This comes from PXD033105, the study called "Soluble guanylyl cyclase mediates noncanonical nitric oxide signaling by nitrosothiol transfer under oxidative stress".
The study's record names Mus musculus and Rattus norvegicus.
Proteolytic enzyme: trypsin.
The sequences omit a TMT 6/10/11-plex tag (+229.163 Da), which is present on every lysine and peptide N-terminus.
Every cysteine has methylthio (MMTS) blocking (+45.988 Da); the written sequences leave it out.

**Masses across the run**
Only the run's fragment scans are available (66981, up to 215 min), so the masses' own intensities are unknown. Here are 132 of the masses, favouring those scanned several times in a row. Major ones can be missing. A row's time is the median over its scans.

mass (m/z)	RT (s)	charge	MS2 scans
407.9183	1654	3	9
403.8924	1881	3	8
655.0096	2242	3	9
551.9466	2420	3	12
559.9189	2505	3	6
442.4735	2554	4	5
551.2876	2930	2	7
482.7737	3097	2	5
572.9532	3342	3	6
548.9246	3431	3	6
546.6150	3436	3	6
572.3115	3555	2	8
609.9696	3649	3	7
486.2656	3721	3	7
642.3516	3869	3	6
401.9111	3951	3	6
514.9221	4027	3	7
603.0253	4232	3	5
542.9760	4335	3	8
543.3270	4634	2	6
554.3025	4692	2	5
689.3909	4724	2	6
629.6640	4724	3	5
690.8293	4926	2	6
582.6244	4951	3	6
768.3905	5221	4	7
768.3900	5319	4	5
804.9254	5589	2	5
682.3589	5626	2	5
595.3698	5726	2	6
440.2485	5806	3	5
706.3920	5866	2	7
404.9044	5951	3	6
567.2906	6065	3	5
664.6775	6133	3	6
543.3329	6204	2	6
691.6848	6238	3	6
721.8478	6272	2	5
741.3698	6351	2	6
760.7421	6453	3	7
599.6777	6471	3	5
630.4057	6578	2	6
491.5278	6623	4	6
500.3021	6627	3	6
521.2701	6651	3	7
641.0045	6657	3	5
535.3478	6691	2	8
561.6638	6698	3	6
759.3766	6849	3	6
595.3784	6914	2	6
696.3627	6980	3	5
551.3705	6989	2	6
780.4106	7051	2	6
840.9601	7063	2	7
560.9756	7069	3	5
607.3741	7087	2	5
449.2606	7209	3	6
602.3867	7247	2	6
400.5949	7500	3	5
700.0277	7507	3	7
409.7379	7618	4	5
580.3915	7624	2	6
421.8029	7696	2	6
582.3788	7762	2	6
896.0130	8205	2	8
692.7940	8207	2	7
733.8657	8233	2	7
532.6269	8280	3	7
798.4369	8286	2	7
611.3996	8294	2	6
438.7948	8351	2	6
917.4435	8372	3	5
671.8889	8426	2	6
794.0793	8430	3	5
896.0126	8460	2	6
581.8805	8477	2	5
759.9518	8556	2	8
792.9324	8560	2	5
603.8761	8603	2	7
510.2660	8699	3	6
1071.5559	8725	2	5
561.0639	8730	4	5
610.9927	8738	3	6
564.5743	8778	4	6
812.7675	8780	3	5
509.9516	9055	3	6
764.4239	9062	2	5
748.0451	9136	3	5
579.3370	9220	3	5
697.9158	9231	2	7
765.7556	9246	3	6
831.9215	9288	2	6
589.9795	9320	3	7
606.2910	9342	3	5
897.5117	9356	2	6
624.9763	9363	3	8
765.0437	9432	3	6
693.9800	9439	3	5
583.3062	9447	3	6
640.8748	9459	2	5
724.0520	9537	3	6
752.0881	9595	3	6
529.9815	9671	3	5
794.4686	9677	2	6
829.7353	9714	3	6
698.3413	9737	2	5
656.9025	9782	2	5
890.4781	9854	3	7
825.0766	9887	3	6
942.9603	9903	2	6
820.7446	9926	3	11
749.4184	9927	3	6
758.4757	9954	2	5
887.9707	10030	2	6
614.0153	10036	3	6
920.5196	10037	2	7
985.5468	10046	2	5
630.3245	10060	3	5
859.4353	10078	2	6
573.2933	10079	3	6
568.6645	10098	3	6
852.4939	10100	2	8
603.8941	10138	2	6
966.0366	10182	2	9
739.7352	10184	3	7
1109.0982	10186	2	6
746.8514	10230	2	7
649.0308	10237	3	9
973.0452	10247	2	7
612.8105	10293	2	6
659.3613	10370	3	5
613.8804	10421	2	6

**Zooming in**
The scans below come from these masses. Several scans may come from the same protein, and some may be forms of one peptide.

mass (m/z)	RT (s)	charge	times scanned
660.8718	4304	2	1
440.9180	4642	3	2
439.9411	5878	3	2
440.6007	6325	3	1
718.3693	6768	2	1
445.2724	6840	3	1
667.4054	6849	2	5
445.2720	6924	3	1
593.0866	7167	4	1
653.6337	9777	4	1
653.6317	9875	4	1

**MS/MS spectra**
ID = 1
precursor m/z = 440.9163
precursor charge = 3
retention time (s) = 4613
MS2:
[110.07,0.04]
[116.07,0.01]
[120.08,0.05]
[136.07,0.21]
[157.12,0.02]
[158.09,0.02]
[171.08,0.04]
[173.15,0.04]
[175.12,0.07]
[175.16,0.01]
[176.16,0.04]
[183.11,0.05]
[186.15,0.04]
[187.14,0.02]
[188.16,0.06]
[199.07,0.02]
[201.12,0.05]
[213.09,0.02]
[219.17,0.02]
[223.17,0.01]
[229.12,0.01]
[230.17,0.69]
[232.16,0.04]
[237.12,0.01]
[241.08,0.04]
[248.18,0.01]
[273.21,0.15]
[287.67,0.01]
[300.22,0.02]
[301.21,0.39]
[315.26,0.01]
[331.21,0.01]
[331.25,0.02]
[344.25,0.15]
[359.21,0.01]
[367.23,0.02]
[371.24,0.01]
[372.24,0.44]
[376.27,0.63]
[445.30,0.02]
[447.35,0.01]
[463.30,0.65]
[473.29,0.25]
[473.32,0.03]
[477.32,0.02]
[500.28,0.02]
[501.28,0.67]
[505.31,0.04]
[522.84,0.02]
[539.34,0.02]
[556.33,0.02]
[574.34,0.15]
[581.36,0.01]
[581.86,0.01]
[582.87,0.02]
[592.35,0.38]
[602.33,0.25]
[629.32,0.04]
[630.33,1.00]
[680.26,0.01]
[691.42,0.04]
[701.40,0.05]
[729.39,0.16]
Assigned peaks: 376.27 -> y1 +K, 463.30 -> y2 +S, 232.16 -> y2^2, 592.35 -> y3 +E, 691.42 -> y4 +V, 301.21 -> b1 +A, 372.24 -> b2 +A, 501.28 -> b3 +E, 630.33 -> b4 +E, 729.39 -> b5 +V, 445.30 -> y2-18, 574.34 -> y3-18, 287.67 -> y3-18^2, 273.21 -> a1, 344.25 -> a2, 473.29 -> a3, 602.33 -> a4, 701.40 -> a5, 201.12 -> int. EV-28, 229.12 -> int. EV, 230.17 -> cleaved tag
Likeliest peptide: AAEEVESK, 0.99
Source protein: Coiled-coil-helix-coiled-coil-helix domain containing 3 (Chchd3, A0A8I6AD55, Rattus norvegicus)

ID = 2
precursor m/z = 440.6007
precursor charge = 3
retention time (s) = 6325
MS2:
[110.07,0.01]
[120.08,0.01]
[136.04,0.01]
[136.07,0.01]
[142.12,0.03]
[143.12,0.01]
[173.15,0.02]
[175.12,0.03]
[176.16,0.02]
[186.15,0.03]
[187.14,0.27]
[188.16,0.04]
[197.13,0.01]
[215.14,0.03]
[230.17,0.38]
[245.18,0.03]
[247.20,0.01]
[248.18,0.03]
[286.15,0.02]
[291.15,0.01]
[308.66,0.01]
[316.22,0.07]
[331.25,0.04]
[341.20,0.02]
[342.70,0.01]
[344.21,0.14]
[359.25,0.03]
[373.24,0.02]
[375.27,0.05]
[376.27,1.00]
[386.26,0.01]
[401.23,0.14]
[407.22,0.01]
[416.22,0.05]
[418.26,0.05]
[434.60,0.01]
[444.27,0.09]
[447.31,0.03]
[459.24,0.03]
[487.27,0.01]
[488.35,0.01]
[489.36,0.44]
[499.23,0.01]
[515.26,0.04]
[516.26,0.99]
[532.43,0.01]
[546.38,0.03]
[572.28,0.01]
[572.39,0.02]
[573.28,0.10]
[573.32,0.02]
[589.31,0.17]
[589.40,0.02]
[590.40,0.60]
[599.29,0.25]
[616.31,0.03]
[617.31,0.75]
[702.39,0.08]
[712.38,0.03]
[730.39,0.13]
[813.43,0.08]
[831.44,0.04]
Assigned peaks: 376.27 -> y1 +K, 489.36 -> y2 +I, 245.18 -> y2^2, 590.40 -> y3 +T, 344.21 -> b1 +N, 401.23 -> b2 +G, 516.26 -> b3 +D, 617.31 -> b4 +T, 730.39 -> b5 +I, 831.44 -> b6 +T, 359.25 -> y1-17, 572.39 -> y3-18, 499.23 -> b3-17, 599.29 -> b4-18, 712.38 -> b5-18, 813.43 -> b6-18, 316.22 -> a1, 373.24 -> a2, 589.31 -> a4, 702.39 -> a5, 434.60 -> precursor-18^3, 187.14 -> int. TI-28, 197.13 -> int. TI-18, 215.14 -> int. TI, 230.17 -> cleaved tag
Likeliest peptide: NGDTITIK, 0.99
Source protein: Fatty acid-binding protein, heart (Fabp3, P07483, Rattus norvegicus)

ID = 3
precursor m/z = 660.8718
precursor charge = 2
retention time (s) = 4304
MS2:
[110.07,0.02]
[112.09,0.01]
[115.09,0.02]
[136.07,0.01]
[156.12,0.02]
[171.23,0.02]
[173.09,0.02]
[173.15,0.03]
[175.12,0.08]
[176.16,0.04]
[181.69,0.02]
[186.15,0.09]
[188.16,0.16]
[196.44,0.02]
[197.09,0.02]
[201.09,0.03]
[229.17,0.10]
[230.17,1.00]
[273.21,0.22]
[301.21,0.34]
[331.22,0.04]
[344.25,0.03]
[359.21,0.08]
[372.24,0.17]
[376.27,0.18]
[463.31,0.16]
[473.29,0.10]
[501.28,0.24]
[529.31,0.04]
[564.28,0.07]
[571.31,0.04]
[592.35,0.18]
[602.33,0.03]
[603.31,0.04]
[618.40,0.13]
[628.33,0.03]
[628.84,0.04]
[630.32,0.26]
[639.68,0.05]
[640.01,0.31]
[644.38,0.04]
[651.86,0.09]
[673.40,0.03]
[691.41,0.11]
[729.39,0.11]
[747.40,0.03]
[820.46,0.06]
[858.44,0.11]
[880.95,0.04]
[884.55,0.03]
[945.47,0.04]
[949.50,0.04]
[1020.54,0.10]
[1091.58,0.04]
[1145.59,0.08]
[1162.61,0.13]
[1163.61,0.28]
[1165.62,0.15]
Same neutral mass as scan 1, at another charge, but 5 min earlier. Recurring here: scan 1's b2, b3, b4, b5, y1, y2, y3 and y4.
Assigned peaks: 376.27 -> y1 +K, 463.31 -> y2 +S, 592.35 -> y3 +E, 691.41 -> y4 +V, 820.46 -> y5 +E, 949.50 -> y6 +E, 1020.54 -> y7 +A, 301.21 -> b1 +A, 372.24 -> b2 +A, 501.28 -> b3 +E, 630.32 -> b4 +E, 729.39 -> b5 +V, 858.44 -> b6 +E, 945.47 -> b7 +S, 673.40 -> y4-18, 273.21 -> a1, 344.25 -> a2, 473.29 -> a3, 602.33 -> a4, 651.86 -> precursor-18^2, 173.09 -> int. AE-28, 201.09 -> int. AE, 230.17 -> cleaved tag
Likeliest peptide: AAEEVESK, 0.99
Source protein: Coiled-coil-helix-coiled-coil-helix domain containing 3 (Chchd3, A0A8I6AD55, Rattus norvegicus)

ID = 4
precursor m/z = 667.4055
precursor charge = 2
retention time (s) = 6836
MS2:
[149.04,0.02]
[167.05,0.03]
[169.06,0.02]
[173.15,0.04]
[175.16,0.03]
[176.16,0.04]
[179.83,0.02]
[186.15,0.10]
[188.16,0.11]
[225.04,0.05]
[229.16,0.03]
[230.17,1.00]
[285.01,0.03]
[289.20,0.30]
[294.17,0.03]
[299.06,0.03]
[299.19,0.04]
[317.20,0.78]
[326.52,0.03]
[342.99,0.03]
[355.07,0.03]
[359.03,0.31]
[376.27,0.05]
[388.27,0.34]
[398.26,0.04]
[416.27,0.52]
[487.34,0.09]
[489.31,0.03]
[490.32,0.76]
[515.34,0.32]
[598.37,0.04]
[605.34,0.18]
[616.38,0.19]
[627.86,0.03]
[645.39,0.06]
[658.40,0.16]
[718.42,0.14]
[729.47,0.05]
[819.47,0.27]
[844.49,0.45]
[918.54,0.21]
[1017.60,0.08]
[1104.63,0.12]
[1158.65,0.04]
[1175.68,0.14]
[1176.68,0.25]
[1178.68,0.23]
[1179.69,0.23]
Assigned peaks: 376.27 -> y1 +K, 490.32 -> y3 +GG, 605.34 -> y4 +D, 718.42 -> y5 +L, 819.47 -> y6 +T, 918.54 -> y7 +V, 1017.60 -> y8 +V, 317.20 -> b1 +S, 416.27 -> b2 +V, 515.34 -> b3 +V, 616.38 -> b4 +T, 729.47 -> b5 +L, 844.49 -> b6 +D, 294.17 -> y4-18^2, 398.26 -> b2-18, 598.37 -> b4-18, 289.20 -> a1, 388.27 -> a2, 487.34 -> a3, 658.40 -> precursor-18^2, 230.17 -> cleaved tag
Likeliest peptide: SVVTLDGGK, 0.99
Source protein: Fatty acid-binding protein, heart (Fabp3, P07483, Rattus norvegicus)

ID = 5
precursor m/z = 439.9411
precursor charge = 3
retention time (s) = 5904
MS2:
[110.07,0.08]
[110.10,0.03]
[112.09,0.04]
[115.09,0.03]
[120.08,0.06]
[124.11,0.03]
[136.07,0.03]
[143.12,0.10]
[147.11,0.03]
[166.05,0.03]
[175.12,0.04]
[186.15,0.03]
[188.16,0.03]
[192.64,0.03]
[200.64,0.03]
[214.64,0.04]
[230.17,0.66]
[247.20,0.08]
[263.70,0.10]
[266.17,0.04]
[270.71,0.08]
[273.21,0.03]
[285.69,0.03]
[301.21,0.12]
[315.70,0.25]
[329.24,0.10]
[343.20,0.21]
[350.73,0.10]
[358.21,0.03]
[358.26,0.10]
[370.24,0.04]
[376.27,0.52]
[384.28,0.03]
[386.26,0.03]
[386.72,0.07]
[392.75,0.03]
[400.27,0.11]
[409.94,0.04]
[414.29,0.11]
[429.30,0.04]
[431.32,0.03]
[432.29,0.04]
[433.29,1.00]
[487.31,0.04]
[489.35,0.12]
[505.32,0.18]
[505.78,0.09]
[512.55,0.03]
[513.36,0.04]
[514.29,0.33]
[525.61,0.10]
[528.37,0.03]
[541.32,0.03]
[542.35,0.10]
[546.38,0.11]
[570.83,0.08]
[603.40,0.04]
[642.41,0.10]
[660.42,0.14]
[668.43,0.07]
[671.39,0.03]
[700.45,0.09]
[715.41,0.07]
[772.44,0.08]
Assigned peaks: 376.27 -> y1 +K, 489.35 -> y2 +L, 546.38 -> y3 +G, 329.24 -> b1 +V, 400.27 -> b2 +A, 487.31 -> b3 +S, 772.44 -> b6 +PTS, 358.26 -> y1-18, 528.37 -> y3-18, 230.17 -> cleaved tag
Likeliest peptide: VASPTSGLK, 0.99
Source protein: Insulin receptor substrate 2 (Irs2, P81122, Mus musculus)

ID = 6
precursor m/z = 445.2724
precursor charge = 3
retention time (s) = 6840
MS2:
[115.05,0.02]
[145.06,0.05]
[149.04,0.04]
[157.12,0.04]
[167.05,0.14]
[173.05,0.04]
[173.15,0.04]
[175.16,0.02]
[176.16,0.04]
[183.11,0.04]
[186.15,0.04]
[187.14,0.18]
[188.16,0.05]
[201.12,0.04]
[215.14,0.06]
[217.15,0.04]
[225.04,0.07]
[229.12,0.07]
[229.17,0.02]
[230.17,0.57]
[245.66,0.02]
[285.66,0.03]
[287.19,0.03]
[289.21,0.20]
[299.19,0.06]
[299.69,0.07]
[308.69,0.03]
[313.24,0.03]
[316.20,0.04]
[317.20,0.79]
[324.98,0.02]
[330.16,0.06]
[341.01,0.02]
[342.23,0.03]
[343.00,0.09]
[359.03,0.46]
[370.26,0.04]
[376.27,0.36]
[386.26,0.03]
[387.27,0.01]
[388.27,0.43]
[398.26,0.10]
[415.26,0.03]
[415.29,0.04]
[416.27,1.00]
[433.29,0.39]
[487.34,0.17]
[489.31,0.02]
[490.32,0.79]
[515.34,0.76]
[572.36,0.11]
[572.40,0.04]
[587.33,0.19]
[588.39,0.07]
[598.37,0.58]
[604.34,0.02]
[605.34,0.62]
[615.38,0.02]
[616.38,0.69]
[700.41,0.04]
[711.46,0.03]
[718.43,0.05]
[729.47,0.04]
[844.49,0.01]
The same neutral mass as scan 4, at another charge and at about the same time. Recurring here: that scan's b3, b4, b5, b6, y1, y3, y4 and y5.
Assigned peaks: 376.27 -> y1 +K, 433.29 -> y2 +G, 217.15 -> y2^2, 490.32 -> y3 +G, 245.66 -> y3^2, 605.34 -> y4 +D, 718.43 -> y5 +L, 317.20 -> b1 +S, 416.27 -> b2 +V, 515.34 -> b3 +V, 616.38 -> b4 +T, 729.47 -> b5 +L, 844.49 -> b6 +D, 587.33 -> y4-18, 700.41 -> y5-18, 398.26 -> b2-18, 598.37 -> b4-18, 711.46 -> b5-18, 289.21 -> a1, 388.27 -> a2, 487.34 -> a3, 588.39 -> a4, 115.05 -> int. GG, 145.06 -> int. DG-28, 173.05 -> int. DG, 183.11 -> int. VT-18, 187.14 -> int. TL-28, 201.12 -> int. VT, 215.14 -> int. TL, 229.12 -> int. LD, 330.16 -> int. TLD, 230.17 -> cleaved tag
Likeliest peptide: SVVTLDGGK, 0.99
Source protein: Fatty acid-binding protein, heart (Fabp3, P07483, Rattus norvegicus)

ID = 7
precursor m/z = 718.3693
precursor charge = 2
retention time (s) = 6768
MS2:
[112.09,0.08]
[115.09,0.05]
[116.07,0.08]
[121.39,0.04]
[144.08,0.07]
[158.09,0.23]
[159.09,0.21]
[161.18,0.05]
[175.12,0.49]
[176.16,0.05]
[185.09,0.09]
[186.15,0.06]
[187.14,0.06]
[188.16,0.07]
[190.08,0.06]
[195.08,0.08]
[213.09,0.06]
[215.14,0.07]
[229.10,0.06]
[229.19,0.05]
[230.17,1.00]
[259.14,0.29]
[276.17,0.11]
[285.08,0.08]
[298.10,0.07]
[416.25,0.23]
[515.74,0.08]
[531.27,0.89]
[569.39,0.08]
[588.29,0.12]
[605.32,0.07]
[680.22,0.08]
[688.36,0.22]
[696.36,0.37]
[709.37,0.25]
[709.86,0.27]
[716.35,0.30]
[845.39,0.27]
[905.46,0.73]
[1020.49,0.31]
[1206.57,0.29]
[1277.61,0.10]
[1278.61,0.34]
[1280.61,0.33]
Assigned peaks: 175.12 -> y1 +R, 276.17 -> y2 +T, 905.46 -> y8, 1020.49 -> y9 +D, 416.25 -> b1 +W, 531.27 -> b2 +D, 588.29 -> b3 +G, 716.35 -> b4 +Q, 845.39 -> b5 +E, 158.09 -> y1-17, 259.14 -> y2-17, 688.36 -> a4, 709.37 -> precursor-18^2, 187.14 -> int. TL-28, 215.14 -> int. TL, 112.09 -> Imm-R-17, 159.09 -> Imm-W, 230.17 -> cleaved tag, 709.86 -> precursor-18^2+i
Likeliest peptide: WDGQETTLTR, 0.99
Source protein: Fatty acid-binding protein, heart (Fabp3, P07483, Rattus norvegicus)

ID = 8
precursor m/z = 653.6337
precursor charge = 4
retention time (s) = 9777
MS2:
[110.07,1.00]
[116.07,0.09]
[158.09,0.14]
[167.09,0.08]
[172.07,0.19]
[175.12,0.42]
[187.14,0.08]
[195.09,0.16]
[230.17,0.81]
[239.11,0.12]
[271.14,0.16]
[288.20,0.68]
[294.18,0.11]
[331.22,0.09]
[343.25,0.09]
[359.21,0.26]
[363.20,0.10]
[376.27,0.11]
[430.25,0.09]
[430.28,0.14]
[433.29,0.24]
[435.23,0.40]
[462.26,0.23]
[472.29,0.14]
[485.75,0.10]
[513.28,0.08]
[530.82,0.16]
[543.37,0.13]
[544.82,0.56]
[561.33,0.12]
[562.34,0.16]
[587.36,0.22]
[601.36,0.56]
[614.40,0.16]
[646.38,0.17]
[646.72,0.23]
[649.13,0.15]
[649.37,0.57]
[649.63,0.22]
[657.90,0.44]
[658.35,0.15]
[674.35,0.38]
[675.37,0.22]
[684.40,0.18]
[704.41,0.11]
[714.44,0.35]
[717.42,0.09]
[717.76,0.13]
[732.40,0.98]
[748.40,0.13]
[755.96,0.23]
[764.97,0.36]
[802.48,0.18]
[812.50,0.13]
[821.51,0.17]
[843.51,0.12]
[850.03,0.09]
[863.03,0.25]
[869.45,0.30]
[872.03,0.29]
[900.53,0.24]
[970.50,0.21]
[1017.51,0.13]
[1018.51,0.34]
Assigned peaks: 175.12 -> y1 +R, 363.20 -> y3 +ST, 462.26 -> y4 +V, 561.33 -> y5 +V, 732.40 -> y7 +GN, 869.45 -> y8 +H, 435.23 -> y8^2, 970.50 -> y9 +T, 485.75 -> y9^2, 646.72 -> y16^3, 359.21 -> b1 +E, 472.29 -> b2 +L, 674.35 -> b4 +SD, 544.82 -> b6^2 +GK, 601.36 -> b7^2 +L, 657.90 -> b8^2 +I, 714.44 -> b9^2 +L, 764.97 -> b10^2 +T, 821.51 -> b11^2 +L, 872.03 -> b12^2 +T, 646.38 -> b14^3 +HG, 684.40 -> b15^3 +N, 717.42 -> b16^3 +V, 158.09 -> y1-17, 658.35 -> y6-17, 755.96 -> b10-18^2, 812.50 -> b11-18^2, 863.03 -> b12-18^2, 331.22 -> a1, 649.13 -> precursor-18^4, 167.09 -> int. HG-28, 172.07 -> int. GN, 195.09 -> int. HG, 239.11 -> int. TH, 271.14 -> int. GNV, 110.07 -> Imm-H, 230.17 -> cleaved tag, 717.76 -> b16^3+i
Likeliest peptide: ELSDGKLILTLTHGNVVSTR, 0.99
Source protein: Fatty acid-binding protein, heart (Fabp3, P07483, Rattus norvegicus)

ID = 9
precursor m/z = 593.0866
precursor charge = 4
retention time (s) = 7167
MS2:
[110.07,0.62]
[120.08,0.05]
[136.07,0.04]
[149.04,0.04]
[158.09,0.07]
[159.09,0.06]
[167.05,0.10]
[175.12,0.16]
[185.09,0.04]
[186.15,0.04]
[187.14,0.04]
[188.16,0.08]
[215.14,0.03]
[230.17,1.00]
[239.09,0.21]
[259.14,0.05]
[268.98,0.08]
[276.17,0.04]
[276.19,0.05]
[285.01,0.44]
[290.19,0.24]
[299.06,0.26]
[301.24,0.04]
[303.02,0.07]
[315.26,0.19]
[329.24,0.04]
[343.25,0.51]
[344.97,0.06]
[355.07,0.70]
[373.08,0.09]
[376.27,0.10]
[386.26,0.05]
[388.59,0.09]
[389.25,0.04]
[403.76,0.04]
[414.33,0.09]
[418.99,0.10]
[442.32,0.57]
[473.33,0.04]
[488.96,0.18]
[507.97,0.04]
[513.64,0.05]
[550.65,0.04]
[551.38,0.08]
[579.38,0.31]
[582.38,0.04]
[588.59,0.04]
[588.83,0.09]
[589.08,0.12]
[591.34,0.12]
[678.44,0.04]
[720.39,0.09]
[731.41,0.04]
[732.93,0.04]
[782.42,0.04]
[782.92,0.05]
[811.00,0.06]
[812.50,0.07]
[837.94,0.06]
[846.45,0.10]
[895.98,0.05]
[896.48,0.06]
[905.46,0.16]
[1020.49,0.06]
Against scan 7, this peptide measures about 933.59 Da heavier. Shared peaks include scan 7's y1, y2, y8 and y9.
Assigned peaks: 175.12 -> y1 +R, 276.17 -> y2 +T, 389.25 -> y3 +L, 591.34 -> y5 +TT, 720.39 -> y6 +E, 905.46 -> y8 +GQ, 1020.49 -> y9 +D, 782.42 -> y11^2 +KW, 846.45 -> y12^2 +Q, 895.98 -> y13^2 +V, 343.25 -> b1 +L, 442.32 -> b2 +V, 579.38 -> b3 +H, 290.19 -> b3^2, 678.44 -> b4 +V, 403.76 -> b5^2 +Q, 582.38 -> b6^2 +K, 388.59 -> b6^3, 732.93 -> b8^2 +WD, 488.96 -> b8^3, 507.97 -> b9^3 +G, 550.65 -> b10^3 +Q, 158.09 -> y1-17, 259.14 -> y2-17, 837.94 -> y12-17^2, 315.26 -> a1, 414.33 -> a2, 551.38 -> a3, 588.59 -> precursor-18^4, 588.83 -> precursor-17^4, 187.14 -> int. TL-28, 215.14 -> int. TL, 110.07 -> Imm-H, 159.09 -> Imm-W, 230.17 -> cleaved tag, 589.08 -> precursor-17^4+i, 782.92 -> y11^2+i, 896.48 -> y13^2+i
Likeliest peptide: LVHVQKWDGQETTLTR, 0.99
Source protein: Fatty acid-binding protein, heart (Fabp3, P07483, Rattus norvegicus)

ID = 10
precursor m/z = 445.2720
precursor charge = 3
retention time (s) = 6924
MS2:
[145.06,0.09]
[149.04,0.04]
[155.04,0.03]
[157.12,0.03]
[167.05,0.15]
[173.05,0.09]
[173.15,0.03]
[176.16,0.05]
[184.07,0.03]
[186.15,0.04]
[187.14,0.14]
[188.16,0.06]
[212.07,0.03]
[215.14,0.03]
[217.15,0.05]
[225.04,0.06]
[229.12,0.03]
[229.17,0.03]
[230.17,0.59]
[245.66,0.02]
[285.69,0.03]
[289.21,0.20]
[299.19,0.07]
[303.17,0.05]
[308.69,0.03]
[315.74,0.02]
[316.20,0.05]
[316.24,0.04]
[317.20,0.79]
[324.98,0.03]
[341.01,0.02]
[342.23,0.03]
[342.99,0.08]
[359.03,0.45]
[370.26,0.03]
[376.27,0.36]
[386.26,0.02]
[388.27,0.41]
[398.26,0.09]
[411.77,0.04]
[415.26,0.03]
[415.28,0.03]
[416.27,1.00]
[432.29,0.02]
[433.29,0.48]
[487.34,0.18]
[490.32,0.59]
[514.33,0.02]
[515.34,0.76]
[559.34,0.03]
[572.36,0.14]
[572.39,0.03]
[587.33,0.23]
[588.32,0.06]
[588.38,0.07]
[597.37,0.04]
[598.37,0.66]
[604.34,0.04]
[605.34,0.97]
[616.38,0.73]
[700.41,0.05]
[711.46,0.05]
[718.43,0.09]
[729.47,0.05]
Same precursor as scan 6. Recurring here: scan 6's b5, y1, y2, y2^2, y3, y3^2, y4 and y5.
Assigned peaks: 376.27 -> y1 +K, 433.29 -> y2 +G, 217.15 -> y2^2, 490.32 -> y3 +G, 245.66 -> y3^2, 605.34 -> y4 +D, 303.17 -> y4^2, 718.43 -> y5 +L, 317.20 -> b1 +S, 416.27 -> b2 +V, 515.34 -> b3 +V, 616.38 -> b4 +T, 729.47 -> b5 +L, 415.28 -> y2-18, 587.33 -> y4-18, 588.32 -> y4-17, 700.41 -> y5-18, 398.26 -> b2-18, 598.37 -> b4-18, 711.46 -> b5-18, 289.21 -> a1, 388.27 -> a2, 487.34 -> a3, 145.06 -> int. DG-28, 173.05 -> int. DG, 187.14 -> int. TL-28, 215.14 -> int. TL, 229.12 -> int. LD, 230.17 -> cleaved tag
Likeliest peptide: SVVTLDGGK, 0.99
Source protein: Fatty acid-binding protein, heart (Fabp3, P07483, Rattus norvegicus)

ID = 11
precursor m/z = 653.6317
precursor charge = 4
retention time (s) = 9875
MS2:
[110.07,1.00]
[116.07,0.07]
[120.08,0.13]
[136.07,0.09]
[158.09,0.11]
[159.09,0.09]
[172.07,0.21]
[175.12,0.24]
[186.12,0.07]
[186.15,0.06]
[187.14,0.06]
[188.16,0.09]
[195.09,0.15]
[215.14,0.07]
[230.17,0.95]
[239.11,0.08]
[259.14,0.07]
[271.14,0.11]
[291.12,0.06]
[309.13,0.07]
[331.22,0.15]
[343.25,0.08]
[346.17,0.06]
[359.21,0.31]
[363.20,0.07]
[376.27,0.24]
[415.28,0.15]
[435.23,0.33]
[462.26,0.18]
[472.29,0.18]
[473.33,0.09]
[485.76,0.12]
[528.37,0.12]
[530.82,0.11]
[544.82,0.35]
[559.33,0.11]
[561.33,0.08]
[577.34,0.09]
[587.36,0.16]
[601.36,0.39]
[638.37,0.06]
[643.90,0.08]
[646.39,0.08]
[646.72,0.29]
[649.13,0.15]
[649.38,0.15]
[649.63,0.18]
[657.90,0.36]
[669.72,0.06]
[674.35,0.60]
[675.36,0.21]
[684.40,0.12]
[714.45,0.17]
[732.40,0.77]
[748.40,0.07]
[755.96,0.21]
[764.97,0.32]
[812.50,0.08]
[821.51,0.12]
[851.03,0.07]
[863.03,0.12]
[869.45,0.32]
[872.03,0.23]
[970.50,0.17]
The same precursor as scan 8, but 2 min later. The peaks in common include that scan's y4, y5, y7, y8, y8^2, y9, y9^2 and y16^3.
Assigned peaks: 175.12 -> y1 +R, 363.20 -> y3 +ST, 462.26 -> y4 +V, 561.33 -> y5 +V, 732.40 -> y7 +GN, 869.45 -> y8 +H, 435.23 -> y8^2, 970.50 -> y9 +T, 485.76 -> y9^2, 646.72 -> y16^3, 359.21 -> b1 +E, 472.29 -> b2 +L, 559.33 -> b3 +S, 674.35 -> b4 +D, 544.82 -> b6^2 +GK, 601.36 -> b7^2 +L, 657.90 -> b8^2 +I, 714.45 -> b9^2 +L, 764.97 -> b10^2 +T, 821.51 -> b11^2 +L, 872.03 -> b12^2 +T, 646.39 -> b14^3 +HG, 684.40 -> b15^3 +N, 158.09 -> y1-17, 259.14 -> y2-17, 346.17 -> y3-17, 755.96 -> b10-18^2, 812.50 -> b11-18^2, 863.03 -> b12-18^2, 331.22 -> a1, 649.13 -> precursor-18^4, 649.38 -> precursor-17^4, 172.07 -> int. GN, 187.14 -> int. LT-28, 195.09 -> int. HG, 215.14 -> int. LT, 239.11 -> int. TH, 271.14 -> int. GNV, 309.13 -> int. HGN, 415.28 -> int. GK, 528.37 -> int. GKL, 110.07 -> Imm-H, 230.17 -> cleaved tag, 649.63 -> precursor-17^4+i
Likeliest peptide: ELSDGKLILTLTHGNVVSTR, 0.99
Source protein: Fatty acid-binding protein, heart (Fabp3, P07483, Rattus norvegicus)

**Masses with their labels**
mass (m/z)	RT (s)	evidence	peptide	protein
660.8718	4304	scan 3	AAEEVESK	Chchd3
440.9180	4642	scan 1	AAEEVESK	Chchd3
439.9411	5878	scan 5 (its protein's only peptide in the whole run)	VASPTSGLK	Irs2 (rests on one peptide)
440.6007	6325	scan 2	NGDTITIK	Fabp3
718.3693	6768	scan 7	WDGQETTLTR	Fabp3
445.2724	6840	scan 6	SVVTLDGGK	Fabp3
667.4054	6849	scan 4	SVVTLDGGK	Fabp3
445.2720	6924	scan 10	SVVTLDGGK	Fabp3
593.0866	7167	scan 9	LVHVQKWDGQETTLTR	Fabp3
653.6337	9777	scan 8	ELSDGKLILTLTHGNVVSTR	Fabp3
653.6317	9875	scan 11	ELSDGKLILTLTHGNVVSTR	Fabp3

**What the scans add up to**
- Scans 2, 4, 6, 7, 8, 9, 10 and 11: 5 peptides of Fatty acid-binding protein, heart (Fabp3, P07483, Rattus norvegicus). These scans cover residues 46-53 and 83-127 of its 133 residues.